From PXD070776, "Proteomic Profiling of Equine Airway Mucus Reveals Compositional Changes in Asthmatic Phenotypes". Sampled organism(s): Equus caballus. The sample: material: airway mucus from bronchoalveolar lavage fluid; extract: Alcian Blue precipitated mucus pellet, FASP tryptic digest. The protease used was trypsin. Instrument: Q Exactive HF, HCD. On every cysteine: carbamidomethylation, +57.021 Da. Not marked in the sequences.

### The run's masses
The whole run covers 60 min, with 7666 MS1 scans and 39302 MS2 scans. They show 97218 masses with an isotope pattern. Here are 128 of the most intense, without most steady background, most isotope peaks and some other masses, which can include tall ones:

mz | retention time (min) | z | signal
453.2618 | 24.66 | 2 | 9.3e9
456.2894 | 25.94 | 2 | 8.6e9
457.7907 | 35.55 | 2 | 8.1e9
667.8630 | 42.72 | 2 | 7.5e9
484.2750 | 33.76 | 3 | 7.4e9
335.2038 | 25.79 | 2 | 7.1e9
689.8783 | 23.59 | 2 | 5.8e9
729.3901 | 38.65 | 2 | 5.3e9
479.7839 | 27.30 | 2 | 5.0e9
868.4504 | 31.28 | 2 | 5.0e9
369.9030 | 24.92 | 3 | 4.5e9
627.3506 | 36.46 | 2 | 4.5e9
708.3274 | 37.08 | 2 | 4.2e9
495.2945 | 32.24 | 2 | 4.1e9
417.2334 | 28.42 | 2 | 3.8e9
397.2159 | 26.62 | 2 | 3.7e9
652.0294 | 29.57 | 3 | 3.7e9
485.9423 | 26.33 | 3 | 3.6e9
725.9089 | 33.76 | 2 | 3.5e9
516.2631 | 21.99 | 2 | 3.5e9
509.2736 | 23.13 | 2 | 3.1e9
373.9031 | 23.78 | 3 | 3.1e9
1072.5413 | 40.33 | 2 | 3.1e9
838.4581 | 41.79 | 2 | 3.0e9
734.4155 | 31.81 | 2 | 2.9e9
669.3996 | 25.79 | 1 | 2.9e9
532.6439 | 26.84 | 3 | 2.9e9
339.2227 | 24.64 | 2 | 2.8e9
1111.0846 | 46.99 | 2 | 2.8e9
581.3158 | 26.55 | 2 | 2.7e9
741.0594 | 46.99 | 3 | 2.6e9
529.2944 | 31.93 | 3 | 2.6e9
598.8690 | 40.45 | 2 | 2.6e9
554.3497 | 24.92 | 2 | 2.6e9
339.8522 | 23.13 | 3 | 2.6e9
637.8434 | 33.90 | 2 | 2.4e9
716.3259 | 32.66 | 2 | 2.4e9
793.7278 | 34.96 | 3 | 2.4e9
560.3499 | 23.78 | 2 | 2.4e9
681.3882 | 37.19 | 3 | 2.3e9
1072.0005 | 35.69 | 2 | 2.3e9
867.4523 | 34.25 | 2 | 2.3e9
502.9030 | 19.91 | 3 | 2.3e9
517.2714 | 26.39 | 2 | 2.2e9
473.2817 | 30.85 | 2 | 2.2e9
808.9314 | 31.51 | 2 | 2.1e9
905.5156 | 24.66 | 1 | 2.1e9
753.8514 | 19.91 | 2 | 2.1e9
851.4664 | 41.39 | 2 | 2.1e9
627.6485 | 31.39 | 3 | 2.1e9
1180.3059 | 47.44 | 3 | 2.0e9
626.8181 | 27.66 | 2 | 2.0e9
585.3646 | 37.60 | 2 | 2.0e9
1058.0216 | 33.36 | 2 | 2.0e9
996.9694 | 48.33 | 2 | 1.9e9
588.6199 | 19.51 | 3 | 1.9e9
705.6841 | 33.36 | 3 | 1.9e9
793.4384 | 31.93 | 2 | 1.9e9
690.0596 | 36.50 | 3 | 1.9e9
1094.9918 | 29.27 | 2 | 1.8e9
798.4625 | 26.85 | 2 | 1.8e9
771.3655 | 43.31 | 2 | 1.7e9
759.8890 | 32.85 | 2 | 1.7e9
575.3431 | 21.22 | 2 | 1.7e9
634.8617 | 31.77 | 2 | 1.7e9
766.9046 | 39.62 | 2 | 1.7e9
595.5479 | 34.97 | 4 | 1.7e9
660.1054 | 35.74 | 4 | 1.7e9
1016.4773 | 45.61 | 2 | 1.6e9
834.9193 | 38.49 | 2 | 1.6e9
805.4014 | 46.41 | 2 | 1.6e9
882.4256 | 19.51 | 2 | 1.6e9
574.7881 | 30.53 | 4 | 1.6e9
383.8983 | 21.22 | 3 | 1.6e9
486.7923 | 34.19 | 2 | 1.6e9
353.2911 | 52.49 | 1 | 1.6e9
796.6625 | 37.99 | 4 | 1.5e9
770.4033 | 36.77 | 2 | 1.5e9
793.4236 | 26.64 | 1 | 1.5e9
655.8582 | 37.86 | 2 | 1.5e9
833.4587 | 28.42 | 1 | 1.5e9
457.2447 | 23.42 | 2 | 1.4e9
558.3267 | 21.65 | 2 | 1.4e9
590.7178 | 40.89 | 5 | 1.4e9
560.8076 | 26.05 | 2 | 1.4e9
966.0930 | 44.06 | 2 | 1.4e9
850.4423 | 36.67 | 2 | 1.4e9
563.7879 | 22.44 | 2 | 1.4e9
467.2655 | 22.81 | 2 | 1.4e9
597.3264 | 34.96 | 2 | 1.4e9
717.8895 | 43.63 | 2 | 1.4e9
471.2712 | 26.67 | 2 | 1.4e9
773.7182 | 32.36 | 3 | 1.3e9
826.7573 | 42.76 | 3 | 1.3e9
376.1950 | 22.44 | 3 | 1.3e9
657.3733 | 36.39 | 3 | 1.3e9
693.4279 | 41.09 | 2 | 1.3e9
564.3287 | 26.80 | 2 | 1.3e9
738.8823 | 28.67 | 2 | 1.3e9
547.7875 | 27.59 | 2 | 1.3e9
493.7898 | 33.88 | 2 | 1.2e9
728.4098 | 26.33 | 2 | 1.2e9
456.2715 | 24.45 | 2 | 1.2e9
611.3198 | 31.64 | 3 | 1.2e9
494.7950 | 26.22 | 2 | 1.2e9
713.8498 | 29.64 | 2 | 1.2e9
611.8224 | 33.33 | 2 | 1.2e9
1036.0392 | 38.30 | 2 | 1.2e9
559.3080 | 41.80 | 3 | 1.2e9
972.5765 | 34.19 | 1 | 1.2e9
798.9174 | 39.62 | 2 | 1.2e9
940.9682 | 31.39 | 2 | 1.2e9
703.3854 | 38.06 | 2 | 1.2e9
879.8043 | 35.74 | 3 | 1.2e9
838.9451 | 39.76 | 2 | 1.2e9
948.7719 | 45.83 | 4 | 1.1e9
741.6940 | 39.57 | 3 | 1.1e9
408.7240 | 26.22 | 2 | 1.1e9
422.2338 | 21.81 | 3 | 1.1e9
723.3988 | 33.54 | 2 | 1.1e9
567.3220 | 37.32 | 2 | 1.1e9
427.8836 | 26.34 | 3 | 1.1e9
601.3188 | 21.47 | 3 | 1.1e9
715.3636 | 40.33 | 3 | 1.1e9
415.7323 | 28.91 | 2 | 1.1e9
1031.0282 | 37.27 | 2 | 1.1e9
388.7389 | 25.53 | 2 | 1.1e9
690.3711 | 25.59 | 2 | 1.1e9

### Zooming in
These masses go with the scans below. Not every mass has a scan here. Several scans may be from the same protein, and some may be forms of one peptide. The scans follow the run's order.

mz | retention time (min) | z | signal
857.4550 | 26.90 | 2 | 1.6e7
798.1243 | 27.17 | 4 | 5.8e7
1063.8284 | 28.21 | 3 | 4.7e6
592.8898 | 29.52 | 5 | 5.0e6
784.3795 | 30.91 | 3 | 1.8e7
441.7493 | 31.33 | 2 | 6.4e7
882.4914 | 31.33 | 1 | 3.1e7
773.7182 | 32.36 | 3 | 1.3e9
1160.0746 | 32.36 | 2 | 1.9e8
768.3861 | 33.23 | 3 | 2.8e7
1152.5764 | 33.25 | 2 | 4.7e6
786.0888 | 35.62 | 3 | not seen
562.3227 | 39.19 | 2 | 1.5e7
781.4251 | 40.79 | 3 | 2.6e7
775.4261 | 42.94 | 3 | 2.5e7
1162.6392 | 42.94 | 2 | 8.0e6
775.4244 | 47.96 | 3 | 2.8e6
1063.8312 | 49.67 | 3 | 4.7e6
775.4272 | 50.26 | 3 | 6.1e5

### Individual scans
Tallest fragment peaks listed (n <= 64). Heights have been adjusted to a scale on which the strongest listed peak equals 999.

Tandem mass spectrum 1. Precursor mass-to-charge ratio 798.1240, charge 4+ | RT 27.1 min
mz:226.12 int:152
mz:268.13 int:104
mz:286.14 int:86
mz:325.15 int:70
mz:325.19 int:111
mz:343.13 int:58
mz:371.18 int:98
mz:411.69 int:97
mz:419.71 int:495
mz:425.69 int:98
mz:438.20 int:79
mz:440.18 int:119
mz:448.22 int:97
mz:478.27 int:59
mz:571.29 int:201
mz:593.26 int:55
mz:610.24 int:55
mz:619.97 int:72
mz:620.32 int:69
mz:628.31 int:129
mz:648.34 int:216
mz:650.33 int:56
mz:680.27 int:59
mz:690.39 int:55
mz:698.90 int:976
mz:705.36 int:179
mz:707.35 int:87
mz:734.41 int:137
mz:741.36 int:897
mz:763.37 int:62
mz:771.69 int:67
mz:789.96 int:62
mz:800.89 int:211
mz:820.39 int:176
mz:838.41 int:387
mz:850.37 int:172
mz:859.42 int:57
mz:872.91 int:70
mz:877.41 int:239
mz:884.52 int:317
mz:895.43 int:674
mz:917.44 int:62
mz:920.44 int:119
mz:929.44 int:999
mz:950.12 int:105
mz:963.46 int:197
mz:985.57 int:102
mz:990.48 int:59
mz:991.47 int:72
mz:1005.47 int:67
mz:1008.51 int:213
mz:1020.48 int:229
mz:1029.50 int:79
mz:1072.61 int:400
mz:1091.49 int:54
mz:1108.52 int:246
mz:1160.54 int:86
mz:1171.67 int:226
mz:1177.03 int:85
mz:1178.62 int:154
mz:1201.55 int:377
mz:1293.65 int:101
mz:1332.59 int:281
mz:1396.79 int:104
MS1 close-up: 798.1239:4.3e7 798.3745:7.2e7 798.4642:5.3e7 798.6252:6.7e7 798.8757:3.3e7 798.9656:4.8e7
Ions assigned: y5 = 571.29 | y5²⁺ = 286.14 | y6 +G = 628.31 | y7 +P(+15.99) = 741.36 | y7²⁺ = 371.18 | y8 +P = 838.41 | y8²⁺ = 419.71 | y9 +G = 895.43 | y9²⁺ = 448.22 | y10 +I = 1008.51 | y12 +GL = 1178.62 | y13 +D = 1293.65 | y16²⁺ +P(+15.99)GH = 800.89 | y18²⁺ +GS = 872.91 | y19²⁺ +P(+15.99) = 929.44 | y19³⁺ = 619.97 | y23²⁺ = 1108.52 | y24³⁺ +P = 771.69 | y29³⁺ = 917.44 | b4 = 343.13 | b5 +P = 440.18 | b7 +P(+15.99)G = 610.24 | b9 +PI = 820.39 | b10 +G = 877.41 | b14 = 1201.55 | b15 +M = 1332.59 | b24²⁺ = 1091.49 | y14-NH3²⁺ = 707.35 | y19-H2O²⁺ = 920.44 | y25-NH3²⁺ = 1177.03 | internal P(+15.99)GP = 268.13 | internal GPP(+15.99)G = 325.15 | internal GPIG = 325.19 | internal PP(+15.99)GPI = 478.27
Proposed sequence: GDP(+15.99)GPP(+15.99)GPIGPP(+15.99)GGMP(+15.99)GSP(+15.99)GHDGLIGPP(+15.99)GPP(+15.99)GER 65% / GDP(+15.99)GPP(+15.99)GPIGPPGGM(+15.99)P(+15.99)GSP(+15.99)GHDGLIGPP(+15.99)GPP(+15.99)GER 10%
Source protein: Pulmonary surfactant-associated protein A (SFTPA1, Q95L88), if the peptide is right

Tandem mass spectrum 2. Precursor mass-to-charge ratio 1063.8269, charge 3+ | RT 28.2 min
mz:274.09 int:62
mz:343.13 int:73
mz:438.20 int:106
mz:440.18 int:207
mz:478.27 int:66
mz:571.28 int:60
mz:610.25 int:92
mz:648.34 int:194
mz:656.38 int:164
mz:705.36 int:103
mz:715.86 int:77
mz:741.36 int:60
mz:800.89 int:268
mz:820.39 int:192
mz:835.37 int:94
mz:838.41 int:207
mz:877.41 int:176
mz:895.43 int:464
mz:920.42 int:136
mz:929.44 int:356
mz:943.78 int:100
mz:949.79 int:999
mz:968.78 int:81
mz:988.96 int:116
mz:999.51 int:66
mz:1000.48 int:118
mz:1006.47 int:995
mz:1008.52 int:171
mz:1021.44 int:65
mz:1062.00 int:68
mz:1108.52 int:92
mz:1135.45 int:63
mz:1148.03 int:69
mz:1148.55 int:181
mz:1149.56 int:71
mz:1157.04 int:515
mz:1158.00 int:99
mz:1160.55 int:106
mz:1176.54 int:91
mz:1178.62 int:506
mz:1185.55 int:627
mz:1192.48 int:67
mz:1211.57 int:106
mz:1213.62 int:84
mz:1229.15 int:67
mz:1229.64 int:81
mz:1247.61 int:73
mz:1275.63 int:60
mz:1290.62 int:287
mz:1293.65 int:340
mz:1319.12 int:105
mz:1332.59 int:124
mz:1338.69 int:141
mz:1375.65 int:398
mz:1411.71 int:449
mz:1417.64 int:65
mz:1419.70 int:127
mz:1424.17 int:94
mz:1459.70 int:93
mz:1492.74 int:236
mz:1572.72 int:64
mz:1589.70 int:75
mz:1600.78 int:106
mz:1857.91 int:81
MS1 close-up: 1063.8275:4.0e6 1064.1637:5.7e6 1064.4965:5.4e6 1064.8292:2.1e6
Ions assigned: y5 = 571.28 | y7 +P(+15.99)G = 741.36 | y8 +P = 838.41 | y9 +G = 895.43 | y10 +I = 1008.52 | y12 +GL = 1178.62 | y13 +D = 1293.65 | y14²⁺ +H = 715.86 | y16 +P(+15.99)G = 1600.78 | y16²⁺ = 800.89 | y19²⁺ +P(+15.99)GS = 929.44 | y23²⁺ = 1108.52 | y24²⁺ +P = 1157.04 | y25²⁺ +G = 1185.55 | y27²⁺ +PI = 1290.62 | y28²⁺ +G = 1319.12 | y29²⁺ +P(+15.99) = 1375.65 | y30²⁺ +P = 1424.17 | y32³⁺ +P(+15.99)G = 1006.47 | b4 = 343.13 | b5 +P = 440.18 | b7 +P(+15.99)G = 610.25 | b9 +PI = 820.39 | b10 +G = 877.41 | b15 = 1332.59 | b18 +P(+15.99)GS = 1589.70 | b25²⁺ = 1148.03 | b26²⁺ +G = 1176.54 | y13-H2O = 1275.63 | internal P(+15.99)GPP(+15.99)G = 438.20
Proposed sequence: GDP(+15.99)GPP(+15.99)GPIGPP(+15.99)GGMP(+15.99)GSP(+15.99)GHDGLIGPP(+15.99)GP(+15.99)PGER 55% / GDP(+15.99)GPP(+15.99)GPIGPPGGM(+15.99)P(+15.99)GSP(+15.99)GHDGLIGPP(+15.99)GPP(+15.99)GER 15%
Source protein: Pulmonary surfactant-associated protein A (SFTPA1, Q95L88), if the peptide is right

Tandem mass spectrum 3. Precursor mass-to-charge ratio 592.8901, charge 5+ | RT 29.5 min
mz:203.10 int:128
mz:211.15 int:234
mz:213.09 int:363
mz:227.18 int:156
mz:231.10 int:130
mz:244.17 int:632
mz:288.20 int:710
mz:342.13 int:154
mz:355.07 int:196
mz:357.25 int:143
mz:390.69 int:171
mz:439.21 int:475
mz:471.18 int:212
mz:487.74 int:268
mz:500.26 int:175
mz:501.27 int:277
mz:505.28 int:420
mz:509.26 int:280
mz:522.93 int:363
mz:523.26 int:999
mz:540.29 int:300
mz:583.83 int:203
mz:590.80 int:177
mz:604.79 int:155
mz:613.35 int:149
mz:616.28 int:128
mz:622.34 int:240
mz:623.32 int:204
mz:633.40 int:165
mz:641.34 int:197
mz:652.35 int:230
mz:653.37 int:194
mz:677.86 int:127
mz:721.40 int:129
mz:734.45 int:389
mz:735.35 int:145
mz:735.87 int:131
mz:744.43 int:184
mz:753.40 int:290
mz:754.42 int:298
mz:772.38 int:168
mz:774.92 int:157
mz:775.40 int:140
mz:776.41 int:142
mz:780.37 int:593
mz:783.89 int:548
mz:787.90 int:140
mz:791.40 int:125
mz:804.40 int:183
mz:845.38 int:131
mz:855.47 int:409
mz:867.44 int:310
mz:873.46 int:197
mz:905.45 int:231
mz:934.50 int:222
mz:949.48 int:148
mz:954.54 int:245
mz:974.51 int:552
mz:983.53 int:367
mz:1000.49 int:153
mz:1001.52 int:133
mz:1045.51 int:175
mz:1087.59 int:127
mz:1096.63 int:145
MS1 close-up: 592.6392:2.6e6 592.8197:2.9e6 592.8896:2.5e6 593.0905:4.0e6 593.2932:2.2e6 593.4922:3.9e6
Ions assigned: y2 +IR = 288.20 | y4 +HD = 540.29 | y5 +L = 653.37 | y6 +T = 754.42 | y7 +T = 855.47 | y8 +Q = 983.53 | y11²⁺ +EEL = 677.86 | y13²⁺ +PD = 783.89 | y13³⁺ = 522.93 | y16²⁺ +PAY = 949.48 | b8 = 780.37 | b8²⁺ = 390.69 | y4-NH3 = 523.26 | internal PDE = 342.13 | internal PDEE = 471.18
Proposed sequence: GEPGERGPP(+15.99)GP(+15.99)PAYPDEELQTTLHDIR 20% / GEP(+15.99)GERGPP(+15.99)GPPAYPDEELQTTLHDIR 10% / GEPGERGPP(+15.99)GPP(+15.99)AYPDEELQTTLHDIR 5%
Source protein: Pulmonary surfactant-associated protein A (SFTPA1, Q95L88), if the peptide is right

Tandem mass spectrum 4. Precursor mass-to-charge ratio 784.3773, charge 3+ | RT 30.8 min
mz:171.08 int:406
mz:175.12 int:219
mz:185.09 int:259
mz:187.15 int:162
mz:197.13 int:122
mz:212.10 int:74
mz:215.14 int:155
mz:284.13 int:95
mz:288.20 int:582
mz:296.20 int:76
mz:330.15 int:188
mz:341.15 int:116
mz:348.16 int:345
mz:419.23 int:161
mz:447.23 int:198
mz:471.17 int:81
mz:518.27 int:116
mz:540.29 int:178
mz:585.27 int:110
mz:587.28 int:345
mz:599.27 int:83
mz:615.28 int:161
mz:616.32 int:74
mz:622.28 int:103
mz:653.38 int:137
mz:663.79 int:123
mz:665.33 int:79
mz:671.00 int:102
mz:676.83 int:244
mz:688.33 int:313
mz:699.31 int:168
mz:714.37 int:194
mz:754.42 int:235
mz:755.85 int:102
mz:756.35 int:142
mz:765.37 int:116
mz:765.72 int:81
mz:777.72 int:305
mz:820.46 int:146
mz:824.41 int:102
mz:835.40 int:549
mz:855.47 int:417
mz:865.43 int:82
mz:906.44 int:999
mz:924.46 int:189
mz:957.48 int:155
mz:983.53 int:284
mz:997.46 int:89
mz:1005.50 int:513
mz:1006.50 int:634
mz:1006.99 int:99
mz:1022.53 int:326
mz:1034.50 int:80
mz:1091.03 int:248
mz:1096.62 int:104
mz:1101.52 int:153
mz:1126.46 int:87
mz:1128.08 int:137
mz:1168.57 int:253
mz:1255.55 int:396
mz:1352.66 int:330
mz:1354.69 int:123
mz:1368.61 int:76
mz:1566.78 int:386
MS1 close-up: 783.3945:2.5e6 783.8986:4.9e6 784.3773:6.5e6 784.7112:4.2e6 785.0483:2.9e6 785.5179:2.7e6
Ions assigned: y1 +R = 175.12 | y2 +I = 288.20 | y4 +HD = 540.29 | y5 +L = 653.38 | y6 +T = 754.42 | y7 +T = 855.47 | y8 +Q = 983.53 | y9 +L = 1096.62 | y13 = 1566.78 | y14²⁺ +Y = 865.43 | y16²⁺ +P(+15.99)A = 957.48 | y18²⁺ +GP = 1034.50 | y19²⁺ +P(+15.99) = 1091.03 | y20³⁺ +P(+15.99) = 765.37 | b2 +GP(+15.99) = 171.08 | b3 +P(+15.99) = 284.13 | b4 +G = 341.15 | b7 +PP(+15.99)A = 622.28 | b13 = 1368.61 | y7-H2O²⁺ = 419.23 | internal P(+15.99)AY = 348.16 | internal PDEE = 471.17 | internal P(+15.99)GPP(+15.99)AY = 615.28
Proposed sequence: GP(+15.99)P(+15.99)GPP(+15.99)AYPDEELQTTLHDIR 70%
Source protein: Pulmonary surfactant-associated protein A (SFTPA1, Q95L88), if the peptide is right

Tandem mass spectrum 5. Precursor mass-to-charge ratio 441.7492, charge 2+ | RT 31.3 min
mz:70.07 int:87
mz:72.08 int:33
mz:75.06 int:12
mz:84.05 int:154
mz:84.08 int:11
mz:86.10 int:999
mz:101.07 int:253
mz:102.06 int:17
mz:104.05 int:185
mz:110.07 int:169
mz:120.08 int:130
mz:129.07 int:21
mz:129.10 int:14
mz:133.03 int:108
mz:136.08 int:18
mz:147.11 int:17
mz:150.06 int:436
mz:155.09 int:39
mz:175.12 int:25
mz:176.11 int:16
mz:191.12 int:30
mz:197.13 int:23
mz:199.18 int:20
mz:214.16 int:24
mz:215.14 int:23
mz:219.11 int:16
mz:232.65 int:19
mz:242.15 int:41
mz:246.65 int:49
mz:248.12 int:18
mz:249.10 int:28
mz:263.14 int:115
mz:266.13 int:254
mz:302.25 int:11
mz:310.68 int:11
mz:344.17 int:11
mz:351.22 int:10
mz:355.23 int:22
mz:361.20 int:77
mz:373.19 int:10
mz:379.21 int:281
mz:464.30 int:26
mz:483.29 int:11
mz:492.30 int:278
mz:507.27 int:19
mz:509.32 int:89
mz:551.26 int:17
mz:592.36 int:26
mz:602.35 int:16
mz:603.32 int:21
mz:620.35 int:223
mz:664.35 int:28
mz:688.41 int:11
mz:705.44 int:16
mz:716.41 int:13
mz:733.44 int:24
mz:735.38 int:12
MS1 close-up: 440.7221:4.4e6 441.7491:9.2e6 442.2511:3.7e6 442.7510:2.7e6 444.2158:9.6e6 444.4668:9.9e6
Ions assigned: y1 +M = 150.06 | y2 +L = 263.14 | b2 +HQ = 266.13 | b3 +I = 379.21 | b4 +L = 492.30 | b4²⁺ = 246.65 | b5 +Q = 620.35 | b5²⁺ = 310.68 | b6 +L = 733.44 | y3-H2O = 373.19 | b2-H2O = 248.12 | b2-NH3 = 249.10 | b3-H2O = 361.20 | b5-H2O = 602.35 | b5-NH3 = 603.32 | b6-NH3 = 716.41 | a3 = 351.22 | a4 = 464.30 | a5 = 592.36 | a6 = 705.44 | internal QI-CO = 214.16 | internal QI = 242.15 | internal QIL = 355.23 | internal QILQ = 483.29 | immonium Q-NH3 = 84.05 | immonium L/I = 86.10 | immonium Q = 101.07 | immonium M = 104.05 | immonium H = 110.07
Proposed sequence: HQILQLM 95%
Source protein: Pulmonary surfactant-associated protein A (SFTPA1, Q95L88)

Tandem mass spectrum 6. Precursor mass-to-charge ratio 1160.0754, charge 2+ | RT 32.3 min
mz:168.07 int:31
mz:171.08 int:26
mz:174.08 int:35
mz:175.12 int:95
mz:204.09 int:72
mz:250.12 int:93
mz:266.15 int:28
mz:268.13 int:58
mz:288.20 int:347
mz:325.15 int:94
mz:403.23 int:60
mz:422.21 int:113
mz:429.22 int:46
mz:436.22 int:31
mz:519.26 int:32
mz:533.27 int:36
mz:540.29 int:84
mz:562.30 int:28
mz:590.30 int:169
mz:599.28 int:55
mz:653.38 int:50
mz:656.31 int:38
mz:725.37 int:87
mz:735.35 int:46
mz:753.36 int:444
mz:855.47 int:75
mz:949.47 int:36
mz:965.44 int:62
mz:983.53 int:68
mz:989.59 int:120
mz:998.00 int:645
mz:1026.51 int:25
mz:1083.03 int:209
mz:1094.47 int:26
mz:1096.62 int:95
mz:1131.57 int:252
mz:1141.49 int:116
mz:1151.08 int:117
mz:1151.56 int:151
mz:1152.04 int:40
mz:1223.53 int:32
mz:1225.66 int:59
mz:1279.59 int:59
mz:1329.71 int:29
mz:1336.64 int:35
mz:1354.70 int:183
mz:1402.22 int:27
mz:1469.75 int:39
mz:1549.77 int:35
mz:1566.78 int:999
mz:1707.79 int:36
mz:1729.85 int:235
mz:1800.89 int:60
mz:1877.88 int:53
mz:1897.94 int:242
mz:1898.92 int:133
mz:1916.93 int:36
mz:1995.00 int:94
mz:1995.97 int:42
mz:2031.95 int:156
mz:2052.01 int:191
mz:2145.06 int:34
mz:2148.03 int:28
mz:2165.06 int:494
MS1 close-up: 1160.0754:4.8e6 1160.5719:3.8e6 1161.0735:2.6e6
Ions assigned: y1 +R = 175.12 | y2 +I = 288.20 | y3 +D = 403.23 | y4 +H = 540.29 | y5 +L = 653.38 | y7 +TT = 855.47 | y8 +Q = 983.53 | y9 +L = 1096.62 | y10 +E = 1225.66 | y11 +E = 1354.70 | y13 +PD = 1566.78 | y14 +Y = 1729.85 | y15 +A = 1800.89 | y16 +P = 1897.94 | y16²⁺ = 949.47 | y17 +P = 1995.00 | y17²⁺ = 998.00 | y18 +G = 2052.01 | y18²⁺ = 1026.51 | y19 +P(+15.99) = 2165.06 | y19²⁺ = 1083.03 | y20²⁺ +P = 1131.57 | b3 +GPP(+15.99) = 268.13 | b4 +G = 325.15 | b5 +P = 422.21 | b6 +P = 519.26 | b7 +A = 590.30 | b8 +Y = 753.36 | b10 +PD = 965.44 | b12 +EE = 1223.53 | b18 = 1916.93 | b19 +D = 2031.95 | y13-NH3 = 1549.77 | y19-NH3 = 2148.03 | b3-H2O = 250.12 | b8-H2O = 735.35 | a7 = 562.30 | a8 = 725.37 | precursor-H2O²⁺ = 1151.08 | precursor-NH3²⁺ = 1151.56 | internal P(+15.99)G = 171.08 | internal PPA = 266.15 | internal PPAY = 429.22 | internal P(+15.99)GPPA = 436.22 | internal PP(+15.99)GPPA = 533.27 | internal P(+15.99)GPPAY = 599.28
Proposed sequence: GPP(+15.99)GPPAYPDEELQTTLHDIR 75%
Source protein: Pulmonary surfactant-associated protein A (SFTPA1, Q95L88), if the peptide is right

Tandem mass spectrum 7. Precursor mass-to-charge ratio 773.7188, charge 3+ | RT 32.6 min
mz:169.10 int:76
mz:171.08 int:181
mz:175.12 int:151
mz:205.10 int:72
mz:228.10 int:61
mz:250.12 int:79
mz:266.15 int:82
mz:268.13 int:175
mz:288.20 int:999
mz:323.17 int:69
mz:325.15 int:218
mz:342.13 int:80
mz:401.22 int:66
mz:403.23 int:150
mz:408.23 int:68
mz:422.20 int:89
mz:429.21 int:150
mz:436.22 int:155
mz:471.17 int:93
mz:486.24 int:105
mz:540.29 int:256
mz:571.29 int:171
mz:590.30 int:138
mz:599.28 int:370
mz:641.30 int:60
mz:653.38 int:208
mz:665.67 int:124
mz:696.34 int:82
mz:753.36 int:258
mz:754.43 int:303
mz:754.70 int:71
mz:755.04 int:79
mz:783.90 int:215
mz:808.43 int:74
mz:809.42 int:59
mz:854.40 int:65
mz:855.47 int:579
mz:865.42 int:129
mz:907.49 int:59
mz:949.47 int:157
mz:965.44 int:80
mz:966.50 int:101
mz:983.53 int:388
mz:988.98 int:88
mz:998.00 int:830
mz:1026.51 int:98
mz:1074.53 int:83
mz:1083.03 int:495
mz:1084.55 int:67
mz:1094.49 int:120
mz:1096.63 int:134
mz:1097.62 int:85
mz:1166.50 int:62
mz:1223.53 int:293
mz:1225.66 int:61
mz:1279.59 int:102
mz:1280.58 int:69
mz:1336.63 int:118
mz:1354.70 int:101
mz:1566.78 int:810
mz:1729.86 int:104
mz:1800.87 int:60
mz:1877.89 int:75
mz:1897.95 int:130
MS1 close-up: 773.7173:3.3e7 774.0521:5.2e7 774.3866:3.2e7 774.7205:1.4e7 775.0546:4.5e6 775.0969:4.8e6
Ions assigned: y1 +R = 175.12 | y2 +I = 288.20 | y3 +D = 403.23 | y4 +H = 540.29 | y5 +L = 653.38 | y6 +T = 754.43 | y7 +T = 855.47 | y8 +Q = 983.53 | y10 +EL = 1225.66 | y11 +E = 1354.70 | y13 +PD = 1566.78 | y13²⁺ = 783.90 | y14 +Y = 1729.86 | y14²⁺ = 865.42 | y15 +A = 1800.87 | y16 +P = 1897.95 | y16²⁺ = 949.47 | y17²⁺ +P = 998.00 | y18²⁺ +G = 1026.51 | y19²⁺ +P(+15.99) = 1083.03 | b3 +GPP(+15.99) = 268.13 | b4 +G = 325.15 | b5 +P = 422.20 | b7 +PA = 590.30 | b8 +Y = 753.36 | b10 +PD = 965.44 | b11 +E = 1094.49 | b12 +E = 1223.53 | y8-NH3 = 966.50 | y19-NH3²⁺ = 1074.53 | b3-H2O = 250.12 | internal PA = 169.10 | internal P(+15.99)G = 171.08 | internal PPA = 266.15 | internal GPPA = 323.17 | internal PDE = 342.13 | internal PPAY = 429.21 | internal P(+15.99)GPPA = 436.22 | internal PDEE = 471.17 | internal P(+15.99)GPPAY = 599.28 | internal PPAYPD = 641.30
Proposed sequence: GPP(+15.99)GPPAYPDEELQTTLHDIR 65% / GP(+15.99)PGPPAYPDEELQTTLHDIR 5%
Source protein: Pulmonary surfactant-associated protein A (SFTPA1, Q95L88), if the peptide is right

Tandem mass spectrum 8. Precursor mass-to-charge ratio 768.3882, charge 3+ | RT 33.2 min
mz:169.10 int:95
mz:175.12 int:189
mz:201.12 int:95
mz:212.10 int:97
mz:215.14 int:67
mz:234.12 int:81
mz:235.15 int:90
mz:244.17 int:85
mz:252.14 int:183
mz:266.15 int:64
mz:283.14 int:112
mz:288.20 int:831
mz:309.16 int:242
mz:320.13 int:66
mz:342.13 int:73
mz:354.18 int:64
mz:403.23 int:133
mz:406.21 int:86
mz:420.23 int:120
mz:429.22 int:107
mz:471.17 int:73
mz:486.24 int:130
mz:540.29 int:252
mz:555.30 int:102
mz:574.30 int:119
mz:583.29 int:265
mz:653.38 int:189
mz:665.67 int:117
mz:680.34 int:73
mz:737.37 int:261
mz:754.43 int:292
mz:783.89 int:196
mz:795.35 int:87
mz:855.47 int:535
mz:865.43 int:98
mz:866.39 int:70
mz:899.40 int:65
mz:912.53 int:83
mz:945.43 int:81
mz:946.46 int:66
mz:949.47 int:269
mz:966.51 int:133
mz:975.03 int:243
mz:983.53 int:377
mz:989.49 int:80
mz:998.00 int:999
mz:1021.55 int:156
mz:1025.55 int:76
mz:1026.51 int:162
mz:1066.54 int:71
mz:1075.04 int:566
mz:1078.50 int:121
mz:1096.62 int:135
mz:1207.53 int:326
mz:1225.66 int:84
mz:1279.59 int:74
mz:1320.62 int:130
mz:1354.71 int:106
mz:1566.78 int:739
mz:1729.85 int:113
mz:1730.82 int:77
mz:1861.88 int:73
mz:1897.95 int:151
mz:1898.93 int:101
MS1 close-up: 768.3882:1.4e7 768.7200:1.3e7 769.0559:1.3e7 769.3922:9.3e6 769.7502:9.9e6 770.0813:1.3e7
Ions assigned: y1 +R = 175.12 | y2 +I = 288.20 | y3 +D = 403.23 | y4 +H = 540.29 | y5 +L = 653.38 | y6 +T = 754.43 | y7 +T = 855.47 | y8 +Q = 983.53 | y9 +L = 1096.62 | y10 +E = 1225.66 | y11 +E = 1354.71 | y13 +PD = 1566.78 | y13²⁺ = 783.89 | y14 +Y = 1729.85 | y14²⁺ = 865.43 | y16 +PA = 1897.95 | y16²⁺ = 949.47 | y17²⁺ +P = 998.00 | y18²⁺ +G = 1026.51 | y19²⁺ +P = 1075.04 | b3 +GPP = 252.14 | b4 +G = 309.16 | b5 +P = 406.21 | b7 +PA = 574.30 | b8 +Y = 737.37 | b11 +PDE = 1078.50 | b12 +E = 1207.53 | b13 +L = 1320.62 | y8-NH3 = 966.51 | y17-NH3²⁺ = 989.49 | b3-H2O = 234.12 | internal PA = 169.10 | internal TL = 215.14 | internal PPA = 266.15 | internal PDE = 342.13 | internal PGPPA = 420.23 | internal PPAY = 429.22 | internal PDEE = 471.17 | internal PGPPAY = 583.29
Proposed sequence: GPPGPPAYPDEELQTTLHDIR 99%
Source protein: Pulmonary surfactant-associated protein A (SFTPA1, Q95L88)

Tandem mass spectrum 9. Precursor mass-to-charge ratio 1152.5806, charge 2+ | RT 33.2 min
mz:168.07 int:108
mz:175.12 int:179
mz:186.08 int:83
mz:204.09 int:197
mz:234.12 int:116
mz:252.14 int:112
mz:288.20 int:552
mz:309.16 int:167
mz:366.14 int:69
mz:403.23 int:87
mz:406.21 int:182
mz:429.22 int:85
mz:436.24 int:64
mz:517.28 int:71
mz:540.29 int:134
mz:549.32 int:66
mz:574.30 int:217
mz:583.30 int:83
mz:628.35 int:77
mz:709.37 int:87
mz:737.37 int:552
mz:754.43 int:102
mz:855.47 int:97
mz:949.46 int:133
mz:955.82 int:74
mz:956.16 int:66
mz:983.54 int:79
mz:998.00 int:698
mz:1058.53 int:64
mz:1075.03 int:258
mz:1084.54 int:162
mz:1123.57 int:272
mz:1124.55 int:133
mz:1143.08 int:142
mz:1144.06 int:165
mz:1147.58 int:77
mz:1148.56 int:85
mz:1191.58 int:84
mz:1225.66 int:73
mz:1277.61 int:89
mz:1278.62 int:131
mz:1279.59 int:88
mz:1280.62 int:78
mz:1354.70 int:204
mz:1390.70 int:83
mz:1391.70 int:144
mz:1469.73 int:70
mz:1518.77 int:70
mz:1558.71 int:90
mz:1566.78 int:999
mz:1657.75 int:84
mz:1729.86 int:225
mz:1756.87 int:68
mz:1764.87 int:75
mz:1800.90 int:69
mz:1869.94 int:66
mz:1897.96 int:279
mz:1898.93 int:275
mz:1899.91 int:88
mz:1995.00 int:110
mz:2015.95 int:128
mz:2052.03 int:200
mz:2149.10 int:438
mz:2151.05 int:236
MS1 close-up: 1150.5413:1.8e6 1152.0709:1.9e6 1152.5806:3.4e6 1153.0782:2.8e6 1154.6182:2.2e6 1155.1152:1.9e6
Ions assigned: y1 +R = 175.12 | y2 +I = 288.20 | y3 +D = 403.23 | y4 +H = 540.29 | y6 +TL = 754.43 | y7 +T = 855.47 | y8 +Q = 983.54 | y10 +EL = 1225.66 | y11 +E = 1354.70 | y12 +D = 1469.73 | y13 +P = 1566.78 | y14 +Y = 1729.86 | y15 +A = 1800.90 | y16 +P = 1897.96 | y17 +P = 1995.00 | y17²⁺ = 998.00 | y18 +G = 2052.03 | y19 +P = 2149.10 | y19²⁺ = 1075.03 | y20²⁺ +P = 1123.57 | b3 +GPP = 252.14 | b4 +G = 309.16 | b5 +P = 406.21 | b7 +PA = 574.30 | b8 +Y = 737.37 | b10 +PD = 949.46 | b19 = 2015.95 | b3-H2O = 234.12 | precursor-H2O²⁺ = 1143.08 | internal PPAY = 429.22 | internal PPGPPA = 517.28
Proposed sequence: GPPGPPAYPDEELQTTLHDIR as its M+1 isotope 99%
Source protein: Pulmonary surfactant-associated protein A (SFTPA1, Q95L88)

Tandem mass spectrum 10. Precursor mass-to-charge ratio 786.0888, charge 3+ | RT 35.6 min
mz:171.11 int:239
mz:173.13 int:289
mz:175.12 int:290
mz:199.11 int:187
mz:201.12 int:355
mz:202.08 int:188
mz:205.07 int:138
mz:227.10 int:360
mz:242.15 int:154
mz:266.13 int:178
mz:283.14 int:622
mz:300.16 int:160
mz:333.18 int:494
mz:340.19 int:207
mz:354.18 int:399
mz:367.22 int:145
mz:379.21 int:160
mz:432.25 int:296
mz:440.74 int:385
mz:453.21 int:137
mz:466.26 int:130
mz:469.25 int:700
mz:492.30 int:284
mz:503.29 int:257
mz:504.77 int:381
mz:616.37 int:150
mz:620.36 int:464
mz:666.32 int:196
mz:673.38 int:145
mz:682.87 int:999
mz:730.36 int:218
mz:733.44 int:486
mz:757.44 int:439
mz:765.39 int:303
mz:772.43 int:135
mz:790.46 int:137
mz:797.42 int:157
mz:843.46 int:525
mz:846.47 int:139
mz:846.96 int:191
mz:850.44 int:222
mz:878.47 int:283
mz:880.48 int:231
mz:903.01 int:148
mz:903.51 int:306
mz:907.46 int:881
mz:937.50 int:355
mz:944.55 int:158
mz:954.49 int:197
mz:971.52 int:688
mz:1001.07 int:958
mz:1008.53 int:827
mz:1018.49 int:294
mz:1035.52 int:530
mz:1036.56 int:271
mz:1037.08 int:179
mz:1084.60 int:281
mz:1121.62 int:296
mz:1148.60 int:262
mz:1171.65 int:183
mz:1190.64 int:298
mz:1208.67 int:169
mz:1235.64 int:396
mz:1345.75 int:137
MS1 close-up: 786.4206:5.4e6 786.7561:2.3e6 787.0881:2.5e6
Against scan 5, this peptide measures about 1473.76 Da heavier. Recurring here: that scan's b2, b3, b4, b5 and b6.
Ions assigned: y3 +GEK = 333.18 | y4 +V = 432.25 | y5 +A = 503.29 | y6 +L = 616.37 | y8 +SM(+15.99) = 850.44 | y9 +G = 907.46 | y10 +Q = 1035.52 | y11 +L = 1148.60 | y12 +S = 1235.64 | b2 +HQ = 266.13 | b3 +I = 379.21 | b4 +L = 492.30 | b5 +Q = 620.36 | b6 +L = 733.44 | b6²⁺ = 367.22 | b7 +M(+15.99) = 880.48 | b7²⁺ = 440.74 | b8 +G = 937.50 | b8²⁺ = 469.25 | b9 +A = 1008.53 | b9²⁺ = 504.77 | b10 +L = 1121.62 | b15²⁺ = 797.42 | y9-CH4SO = 843.46 | y10-CH4SO = 971.52 | y10-NH3 = 1018.49 | y11-CH4SO = 1084.60 | b11-H2O = 1190.64 | b18-NH3²⁺ = 954.49 | internal AV = 171.11 | internal LS-CO = 173.13 | internal LS = 201.12 | internal M(+15.99)G = 205.07 | internal QI = 242.15
Proposed sequence: HQILQLM(+15.99)GALSLQGSM(+15.99)LAVGEK 99%
Source protein: Pulmonary surfactant-associated protein A (SFTPA1, Q95L88)

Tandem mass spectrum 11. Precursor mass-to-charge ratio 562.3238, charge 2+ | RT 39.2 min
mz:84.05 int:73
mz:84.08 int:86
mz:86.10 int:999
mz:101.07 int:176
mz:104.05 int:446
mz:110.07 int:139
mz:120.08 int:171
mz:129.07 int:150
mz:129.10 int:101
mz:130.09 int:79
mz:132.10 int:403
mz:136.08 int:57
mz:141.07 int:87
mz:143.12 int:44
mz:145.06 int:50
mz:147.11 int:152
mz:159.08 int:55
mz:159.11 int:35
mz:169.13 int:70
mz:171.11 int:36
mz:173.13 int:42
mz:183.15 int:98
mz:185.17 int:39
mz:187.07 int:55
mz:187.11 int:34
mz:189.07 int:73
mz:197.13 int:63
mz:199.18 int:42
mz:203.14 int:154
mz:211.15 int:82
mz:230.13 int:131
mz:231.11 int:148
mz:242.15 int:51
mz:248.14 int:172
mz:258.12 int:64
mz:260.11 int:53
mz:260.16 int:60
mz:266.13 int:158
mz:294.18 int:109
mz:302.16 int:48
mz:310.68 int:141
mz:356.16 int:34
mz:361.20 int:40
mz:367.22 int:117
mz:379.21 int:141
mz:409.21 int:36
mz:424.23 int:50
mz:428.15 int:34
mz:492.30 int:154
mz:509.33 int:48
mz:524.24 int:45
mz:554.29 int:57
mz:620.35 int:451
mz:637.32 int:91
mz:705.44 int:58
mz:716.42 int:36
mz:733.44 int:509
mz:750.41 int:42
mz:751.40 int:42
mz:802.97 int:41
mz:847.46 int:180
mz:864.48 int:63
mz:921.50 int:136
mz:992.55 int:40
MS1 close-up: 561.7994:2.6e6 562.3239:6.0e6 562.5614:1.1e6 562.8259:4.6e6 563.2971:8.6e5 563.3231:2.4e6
Against scan 5, the neutral mass is about 241.15 Da heavier. Shared peaks include scan 5's b2, b3, b4, b5, b5²⁺ and b6. Shifted by that mass, divided by the ion's charge: that scan's b4²⁺ to 367.22 (b6²⁺ here).
Ions assigned: y1 +L = 132.10 | y2 +A = 203.14 | y3 +G = 260.16 | b2 +HQ = 266.13 | b3 +I = 379.21 | b4 +L = 492.30 | b5 +Q = 620.35 | b5²⁺ = 310.68 | b6 +L = 733.44 | b6²⁺ = 367.22 | b7 +M = 864.48 | b8 +G = 921.50 | b9 +A = 992.55 | y3-H2O = 242.15 | b3-H2O = 361.20 | b7-NH3 = 847.46 | b7-NH3²⁺ = 424.23 | a6 = 705.44 | internal GA = 129.07 | internal MG = 189.07 | internal LMG = 302.16 | immonium Q-NH3 = 84.05 | immonium L/I = 86.10 | immonium Q = 101.07 | immonium M = 104.05 | immonium H = 110.07
Proposed sequence: HQILQLMGAL 99%
Source protein: Pulmonary surfactant-associated protein A (SFTPA1, Q95L88)

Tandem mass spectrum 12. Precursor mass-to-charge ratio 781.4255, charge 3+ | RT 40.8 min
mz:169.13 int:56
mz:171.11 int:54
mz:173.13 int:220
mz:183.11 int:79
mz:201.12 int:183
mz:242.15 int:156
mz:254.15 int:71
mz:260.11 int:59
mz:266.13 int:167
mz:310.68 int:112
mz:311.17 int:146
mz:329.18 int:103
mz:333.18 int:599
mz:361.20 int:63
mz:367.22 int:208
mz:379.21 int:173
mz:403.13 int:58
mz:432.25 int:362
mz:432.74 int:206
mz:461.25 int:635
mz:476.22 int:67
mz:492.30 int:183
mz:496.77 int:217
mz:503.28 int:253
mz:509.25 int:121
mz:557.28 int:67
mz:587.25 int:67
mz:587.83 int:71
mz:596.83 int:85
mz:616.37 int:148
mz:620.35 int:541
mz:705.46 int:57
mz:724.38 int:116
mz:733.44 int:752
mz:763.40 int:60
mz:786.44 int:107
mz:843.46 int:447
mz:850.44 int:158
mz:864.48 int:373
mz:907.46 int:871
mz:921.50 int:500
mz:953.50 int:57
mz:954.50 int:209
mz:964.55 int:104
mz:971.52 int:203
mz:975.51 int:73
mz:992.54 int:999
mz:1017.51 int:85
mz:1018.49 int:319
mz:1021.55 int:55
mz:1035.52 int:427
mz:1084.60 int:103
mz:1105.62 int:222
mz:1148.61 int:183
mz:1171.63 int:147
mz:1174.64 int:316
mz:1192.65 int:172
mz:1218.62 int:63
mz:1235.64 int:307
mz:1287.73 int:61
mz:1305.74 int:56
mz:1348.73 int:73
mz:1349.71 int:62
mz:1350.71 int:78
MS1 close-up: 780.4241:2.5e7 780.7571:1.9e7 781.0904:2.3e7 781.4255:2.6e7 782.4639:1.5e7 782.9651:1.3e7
Ions assigned: y3 +GEK = 333.18 | y4 +V = 432.25 | y5 +A = 503.28 | y6 +L = 616.37 | y7 +M(+15.99) = 763.40 | y8 +S = 850.44 | y9 +G = 907.46 | y10 +Q = 1035.52 | y11 +L = 1148.61 | y12 +S = 1235.64 | y13 +L = 1348.73 | b2 +HQ = 266.13 | b3 +I = 379.21 | b4 +L = 492.30 | b5 +Q = 620.35 | b5²⁺ = 310.68 | b6 +L = 733.44 | b6²⁺ = 367.22 | b7 +M = 864.48 | b7²⁺ = 432.74 | b8 +G = 921.50 | b8²⁺ = 461.25 | b9 +A = 992.54 | b9²⁺ = 496.77 | b10 +L = 1105.62 | b11 +S = 1192.65 | b11²⁺ = 596.83 | b12 +L = 1305.74 | y8-CH4SO = 786.44 | y9-CH4SO = 843.46 | y10-CH4SO = 971.52 | y10-H2O = 1017.51 | y10-NH3 = 1018.49 | y10-H2O²⁺ = 509.25 | y11-CH4SO = 1084.60 | y12-CH4SO = 1171.63 | y12-NH3 = 1218.62 | b3-H2O = 361.20 | b9-NH3 = 975.51 | b11-H2O = 1174.64 | b11-H2O²⁺ = 587.83 | b12-H2O = 1287.73 | a9 = 964.55 | internal AV = 171.11 | internal LS-CO = 173.13 | internal LS-H2O = 183.11 | internal LS = 201.12 | internal QI = 242.15 | internal MGA = 260.11 | internal SLQ-H2O = 311.17 | internal SLQ = 329.18
Proposed sequence: HQILQLMGALSLQGSM(+15.99)LAVGEK as its M+2 isotope 99%
Source protein: Pulmonary surfactant-associated protein A (SFTPA1, Q95L88)

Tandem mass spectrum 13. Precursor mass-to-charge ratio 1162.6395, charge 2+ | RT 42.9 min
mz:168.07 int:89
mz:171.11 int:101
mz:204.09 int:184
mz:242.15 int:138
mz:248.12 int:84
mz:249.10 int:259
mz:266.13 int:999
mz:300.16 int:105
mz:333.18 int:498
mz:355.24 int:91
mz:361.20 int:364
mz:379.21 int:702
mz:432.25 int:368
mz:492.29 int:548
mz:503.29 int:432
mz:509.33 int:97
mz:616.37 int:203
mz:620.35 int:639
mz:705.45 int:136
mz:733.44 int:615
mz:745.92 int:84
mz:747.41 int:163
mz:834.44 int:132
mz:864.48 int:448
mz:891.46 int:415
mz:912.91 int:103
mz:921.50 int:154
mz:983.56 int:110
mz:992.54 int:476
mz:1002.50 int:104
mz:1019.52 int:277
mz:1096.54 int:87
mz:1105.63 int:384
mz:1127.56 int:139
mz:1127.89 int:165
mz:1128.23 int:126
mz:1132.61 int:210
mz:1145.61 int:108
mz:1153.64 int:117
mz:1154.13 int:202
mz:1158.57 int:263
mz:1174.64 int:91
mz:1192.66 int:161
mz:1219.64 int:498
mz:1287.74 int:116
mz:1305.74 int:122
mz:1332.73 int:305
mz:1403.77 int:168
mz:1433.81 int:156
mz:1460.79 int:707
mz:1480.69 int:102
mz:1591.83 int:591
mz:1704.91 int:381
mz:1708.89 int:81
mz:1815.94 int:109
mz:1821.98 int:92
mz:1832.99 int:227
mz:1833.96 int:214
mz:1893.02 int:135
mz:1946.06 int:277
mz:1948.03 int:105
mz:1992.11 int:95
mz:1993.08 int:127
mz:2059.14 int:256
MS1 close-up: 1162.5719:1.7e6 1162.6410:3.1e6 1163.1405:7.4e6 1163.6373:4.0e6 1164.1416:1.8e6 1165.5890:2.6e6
Compared with scan 10, the neutral mass is about 31.98 Da lighter. The peaks in common include that scan's b3, b4, b5, b6, y3, y4, y5 and y6.
Ions assigned: y3 +GEK = 333.18 | y4 +V = 432.25 | y5 +A = 503.29 | y6 +L = 616.37 | y7 +M = 747.41 | y8 +S = 834.44 | y9 +G = 891.46 | y10 +Q = 1019.52 | y11 +L = 1132.61 | y12 +S = 1219.64 | y13 +L = 1332.73 | y14 +A = 1403.77 | y15 +G = 1460.79 | y16 +M = 1591.83 | y17 +L = 1704.91 | y19 +LQ = 1946.06 | y20 +I = 2059.14 | b2 +HQ = 266.13 | b3 +I = 379.21 | b4 +L = 492.29 | b5 +Q = 620.35 | b6 +L = 733.44 | b7 +M = 864.48 | b8 +G = 921.50 | b9 +A = 992.54 | b10 +L = 1105.63 | b11 +S = 1192.66 | b12 +L = 1305.74 | b13 +Q = 1433.81 | b14²⁺ +G = 745.92 | b16 +SM = 1708.89 | b17 +L = 1821.98 | b18 +A = 1893.02 | y10-NH3 = 1002.50 | y18-NH3 = 1815.94 | b2-H2O = 248.12 | b2-NH3 = 249.10 | b3-H2O = 361.20 | b11-H2O = 1174.64 | b12-H2O = 1287.74 | a6 = 705.45 | precursor-NH3²⁺ = 1154.13 | internal AV = 171.11 | internal QI = 242.15 | internal QIL = 355.24
Proposed sequence: HQILQLMGALSLQGSMLAVGEK 99%
Source protein: Pulmonary surfactant-associated protein A (SFTPA1, Q95L88)

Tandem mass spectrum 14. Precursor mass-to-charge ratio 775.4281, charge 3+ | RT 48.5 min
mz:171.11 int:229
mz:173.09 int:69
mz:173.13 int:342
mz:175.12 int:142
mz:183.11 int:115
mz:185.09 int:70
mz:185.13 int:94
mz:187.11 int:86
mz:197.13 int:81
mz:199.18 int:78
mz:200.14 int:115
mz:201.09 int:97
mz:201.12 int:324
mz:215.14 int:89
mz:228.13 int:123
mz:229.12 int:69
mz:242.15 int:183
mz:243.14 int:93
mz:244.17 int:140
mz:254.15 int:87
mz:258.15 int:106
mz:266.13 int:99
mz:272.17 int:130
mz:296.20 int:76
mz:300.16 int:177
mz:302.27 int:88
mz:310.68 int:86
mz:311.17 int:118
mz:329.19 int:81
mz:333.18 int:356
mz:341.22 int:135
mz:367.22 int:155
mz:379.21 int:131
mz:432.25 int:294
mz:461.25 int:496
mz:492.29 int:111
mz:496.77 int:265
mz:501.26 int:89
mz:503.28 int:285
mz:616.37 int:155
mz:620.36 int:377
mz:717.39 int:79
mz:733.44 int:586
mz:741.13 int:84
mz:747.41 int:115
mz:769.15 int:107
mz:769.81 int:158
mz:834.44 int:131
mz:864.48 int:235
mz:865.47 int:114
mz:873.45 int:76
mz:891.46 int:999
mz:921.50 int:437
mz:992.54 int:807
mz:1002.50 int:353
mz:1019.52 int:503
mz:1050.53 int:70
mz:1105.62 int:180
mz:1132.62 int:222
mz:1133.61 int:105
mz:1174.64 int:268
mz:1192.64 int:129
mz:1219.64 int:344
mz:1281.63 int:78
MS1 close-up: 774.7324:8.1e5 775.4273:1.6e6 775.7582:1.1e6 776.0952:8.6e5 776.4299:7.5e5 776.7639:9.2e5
Same neutral mass as scan 13, in a different charge state, but 6 min later. Shared peaks include that scan's y5, y6, y7, y8, y9, y10, y11 and y12.
Ions assigned: y3 +GEK = 333.18 | y4 +V = 432.25 | y5 +A = 503.28 | y6 +L = 616.37 | y7 +M = 747.41 | y8 +S = 834.44 | y9 +G = 891.46 | y10 +Q = 1019.52 | y11 +L = 1132.62 | y12 +S = 1219.64 | b2 +HQ = 266.13 | b3 +I = 379.21 | b4 +L = 492.29 | b5 +Q = 620.36 | b5²⁺ = 310.68 | b6 +L = 733.44 | b6²⁺ = 367.22 | b7 +M = 864.48 | b8 +G = 921.50 | b8²⁺ = 461.25 | b9 +A = 992.54 | b9²⁺ = 496.77 | b10 +L = 1105.62 | b11 +S = 1192.64 | y2-H2O = 258.15 | y9-H2O = 873.45 | y10-NH3 = 1002.50 | y10-H2O²⁺ = 501.26 | b11-H2O = 1174.64 | internal AV = 171.11 | internal LS-CO = 173.13 | internal LS-H2O = 183.11 | internal AL = 185.13 | internal LS = 201.12 | internal AVG = 228.13 | internal QI = 242.15 | internal SLQ-H2O = 311.17 | internal SLQ = 329.19 | internal LAVG = 341.22
Proposed sequence: HQILQLMGALSLQGSMLAVGEK 99%
Source protein: Pulmonary surfactant-associated protein A (SFTPA1, Q95L88)

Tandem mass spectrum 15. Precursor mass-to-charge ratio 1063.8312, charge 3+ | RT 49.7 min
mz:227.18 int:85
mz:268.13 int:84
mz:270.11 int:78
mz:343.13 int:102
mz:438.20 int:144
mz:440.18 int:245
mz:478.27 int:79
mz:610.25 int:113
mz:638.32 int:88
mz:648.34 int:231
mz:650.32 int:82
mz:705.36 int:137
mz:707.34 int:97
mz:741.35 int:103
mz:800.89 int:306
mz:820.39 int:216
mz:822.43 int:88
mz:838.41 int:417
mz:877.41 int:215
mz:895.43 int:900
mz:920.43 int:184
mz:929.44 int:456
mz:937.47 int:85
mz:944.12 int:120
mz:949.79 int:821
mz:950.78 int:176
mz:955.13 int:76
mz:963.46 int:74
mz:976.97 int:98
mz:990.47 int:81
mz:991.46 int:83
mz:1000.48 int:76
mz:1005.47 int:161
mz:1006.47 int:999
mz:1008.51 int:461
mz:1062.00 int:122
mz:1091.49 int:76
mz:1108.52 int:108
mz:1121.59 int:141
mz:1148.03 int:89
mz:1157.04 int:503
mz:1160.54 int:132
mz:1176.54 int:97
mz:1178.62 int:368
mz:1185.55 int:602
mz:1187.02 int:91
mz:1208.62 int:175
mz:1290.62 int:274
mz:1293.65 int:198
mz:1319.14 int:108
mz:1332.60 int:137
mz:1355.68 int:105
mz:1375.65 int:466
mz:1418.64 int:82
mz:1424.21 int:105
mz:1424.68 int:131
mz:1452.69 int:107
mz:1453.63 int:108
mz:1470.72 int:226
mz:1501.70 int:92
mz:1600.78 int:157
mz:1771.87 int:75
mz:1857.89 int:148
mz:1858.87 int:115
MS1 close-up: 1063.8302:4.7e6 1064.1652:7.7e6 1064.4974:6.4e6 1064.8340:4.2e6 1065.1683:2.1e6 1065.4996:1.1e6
Ions assigned: y7 = 741.35 | y8 +P = 838.41 | y9 +G = 895.43 | y10 +I = 1008.51 | y11 +L = 1121.59 | y12 +G = 1178.62 | y13 +D = 1293.65 | y16 +P(+15.99)GH = 1600.78 | y16²⁺ = 800.89 | y19 +P(+15.99)GS = 1857.89 | y19²⁺ = 929.44 | y23²⁺ = 1108.52 | y24²⁺ +P = 1157.04 | y25²⁺ +G = 1185.55 | y27²⁺ +PI = 1290.62 | y28²⁺ +G = 1319.14 | y29²⁺ +P(+15.99) = 1375.65 | y31²⁺ +GP = 1452.69 | y32³⁺ +P(+15.99) = 1006.47 | b4 = 343.13 | b5 +P = 440.18 | b7 +P(+15.99)G = 610.25 | b9 +PI = 820.39 | b10 +G = 877.41 | b15 = 1332.60 | b24²⁺ = 1091.49 | b25²⁺ +I = 1148.03 | b26²⁺ +G = 1176.54 | y13-H2O²⁺ = 638.32 | y14-NH3²⁺ = 707.34 | y15-NH3 = 1470.72 | y19-H2O²⁺ = 920.43 | internal LI = 227.18 | internal P(+15.99)GP = 268.13 | internal P(+15.99)GPP(+15.99)G = 438.20 | internal PP(+15.99)GPI = 478.27
Proposed sequence: GDP(+15.99)GPP(+15.99)GPIGPP(+15.99)GGMP(+15.99)GSP(+15.99)GHDGLIGPP(+15.99)GP(+15.99)PGER 55% / GDP(+15.99)GPP(+15.99)GPIGPPGGM(+15.99)P(+15.99)GSP(+15.99)GHDGLIGPP(+15.99)GPP(+15.99)GER 15%
Source protein: Pulmonary surfactant-associated protein A (SFTPA1, Q95L88), if the peptide is right

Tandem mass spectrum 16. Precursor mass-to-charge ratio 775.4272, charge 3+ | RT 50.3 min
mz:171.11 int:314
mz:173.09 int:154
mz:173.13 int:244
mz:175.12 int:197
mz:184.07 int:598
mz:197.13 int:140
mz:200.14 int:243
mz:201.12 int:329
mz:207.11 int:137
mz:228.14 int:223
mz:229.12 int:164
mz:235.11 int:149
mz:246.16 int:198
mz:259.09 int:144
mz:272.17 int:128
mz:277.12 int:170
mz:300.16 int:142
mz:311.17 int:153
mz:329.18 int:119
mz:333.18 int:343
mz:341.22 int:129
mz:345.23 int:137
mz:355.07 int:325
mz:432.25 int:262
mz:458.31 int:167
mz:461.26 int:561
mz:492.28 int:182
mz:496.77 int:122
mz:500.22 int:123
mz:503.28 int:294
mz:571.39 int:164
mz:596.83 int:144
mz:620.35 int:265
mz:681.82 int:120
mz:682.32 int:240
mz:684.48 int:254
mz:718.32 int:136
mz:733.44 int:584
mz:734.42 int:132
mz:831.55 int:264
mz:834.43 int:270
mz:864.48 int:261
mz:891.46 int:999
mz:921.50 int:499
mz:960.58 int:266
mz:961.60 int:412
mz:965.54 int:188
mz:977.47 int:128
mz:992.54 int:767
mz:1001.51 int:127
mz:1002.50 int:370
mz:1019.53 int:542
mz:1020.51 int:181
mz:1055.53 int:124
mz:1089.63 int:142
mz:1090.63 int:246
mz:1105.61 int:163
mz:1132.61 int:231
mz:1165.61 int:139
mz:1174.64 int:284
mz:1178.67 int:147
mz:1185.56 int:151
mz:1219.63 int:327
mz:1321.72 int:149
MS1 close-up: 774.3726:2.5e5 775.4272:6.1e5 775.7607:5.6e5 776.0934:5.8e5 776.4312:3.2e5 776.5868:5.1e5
The same precursor as scan 14, but 2 min later. The peaks in common include scan 14's y3, y4, y5, y8, y9, y10, y11 and y12.
Ions assigned: y3 +GEK = 333.18 | y4 +V = 432.25 | y5 +A = 503.28 | y8 +SML = 834.43 | y9 +G = 891.46 | y10 +Q = 1019.53 | y11 +L = 1132.61 | y12 +S = 1219.63 | b4 = 492.28 | b5 +Q = 620.35 | b6 +L = 733.44 | b7 +M = 864.48 | b8 +G = 921.50 | b8²⁺ = 461.26 | b9 +A = 992.54 | b9²⁺ = 496.77 | b10 +L = 1105.61 | b11²⁺ +S = 596.83 | y10-H2O = 1001.51 | y10-NH3 = 1002.50 | b11-H2O = 1174.64 | internal AV = 171.11 | internal LS-CO = 173.13 | internal LS = 201.12 | internal AVG = 228.14 | internal SLQ-H2O = 311.17 | internal SLQ = 329.18 | internal LAVG = 341.22
Proposed sequence: HQILQLMGALSLQGSMLAVGEK 99%
Source protein: Pulmonary surfactant-associated protein A (SFTPA1, Q95L88)

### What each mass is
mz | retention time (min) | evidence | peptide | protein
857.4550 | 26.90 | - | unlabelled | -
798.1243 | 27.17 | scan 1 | GDP(+15.99)GPP(+15.99)GPIGPP(+15.99)GGMP(+15.99)GSP(+15.99)GHDGLIGPP(+15.99)GPP(+15.99)GER (uncertain) | SFTPA1, if the peptide is right
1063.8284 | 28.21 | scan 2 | GDP(+15.99)GPP(+15.99)GPIGPP(+15.99)GGMP(+15.99)GSP(+15.99)GHDGLIGPP(+15.99)GP(+15.99)PGER (uncertain) | SFTPA1, if the peptide is right
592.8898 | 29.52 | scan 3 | GEPGERGPP(+15.99)GP(+15.99)PAYPDEELQTTLHDIR (only a guess) | SFTPA1, if the peptide is right
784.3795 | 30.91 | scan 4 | GP(+15.99)P(+15.99)GPP(+15.99)AYPDEELQTTLHDIR (uncertain) | SFTPA1, if the peptide is right
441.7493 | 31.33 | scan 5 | HQILQLM | SFTPA1
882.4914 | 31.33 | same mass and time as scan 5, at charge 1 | HQILQLM | SFTPA1
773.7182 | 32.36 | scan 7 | GPP(+15.99)GPPAYPDEELQTTLHDIR (uncertain) | SFTPA1, if the peptide is right
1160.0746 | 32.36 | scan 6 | GPP(+15.99)GPPAYPDEELQTTLHDIR (uncertain) | SFTPA1, if the peptide is right
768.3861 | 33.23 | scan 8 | GPPGPPAYPDEELQTTLHDIR | SFTPA1
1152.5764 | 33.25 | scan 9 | GPPGPPAYPDEELQTTLHDIR as its M+1 isotope | SFTPA1
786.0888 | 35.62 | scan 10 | HQILQLM(+15.99)GALSLQGSM(+15.99)LAVGEK | SFTPA1
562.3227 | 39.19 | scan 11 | HQILQLMGAL | SFTPA1
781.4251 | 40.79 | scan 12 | HQILQLMGALSLQGSM(+15.99)LAVGEK as its M+2 isotope | SFTPA1
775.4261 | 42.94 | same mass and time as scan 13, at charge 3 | HQILQLMGALSLQGSMLAVGEK | SFTPA1
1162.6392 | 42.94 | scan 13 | HQILQLMGALSLQGSMLAVGEK | SFTPA1
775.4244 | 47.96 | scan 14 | HQILQLMGALSLQGSMLAVGEK | SFTPA1
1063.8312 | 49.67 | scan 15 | GDP(+15.99)GPP(+15.99)GPIGPP(+15.99)GGMP(+15.99)GSP(+15.99)GHDGLIGPP(+15.99)GP(+15.99)PGER (uncertain) | SFTPA1, if the peptide is right
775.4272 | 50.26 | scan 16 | HQILQLMGALSLQGSMLAVGEK | SFTPA1

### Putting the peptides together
- Scans 5, 8, 9, 10, 11, 12, 13, 14 and 16: 4 peptides of Pulmonary surfactant-associated protein A (SFTPA1, Q95L88). These scans cover residues 95-137 of its 248 residues. Scans 1, 2, 3, 4, 6, 7 and 15 may belong here too.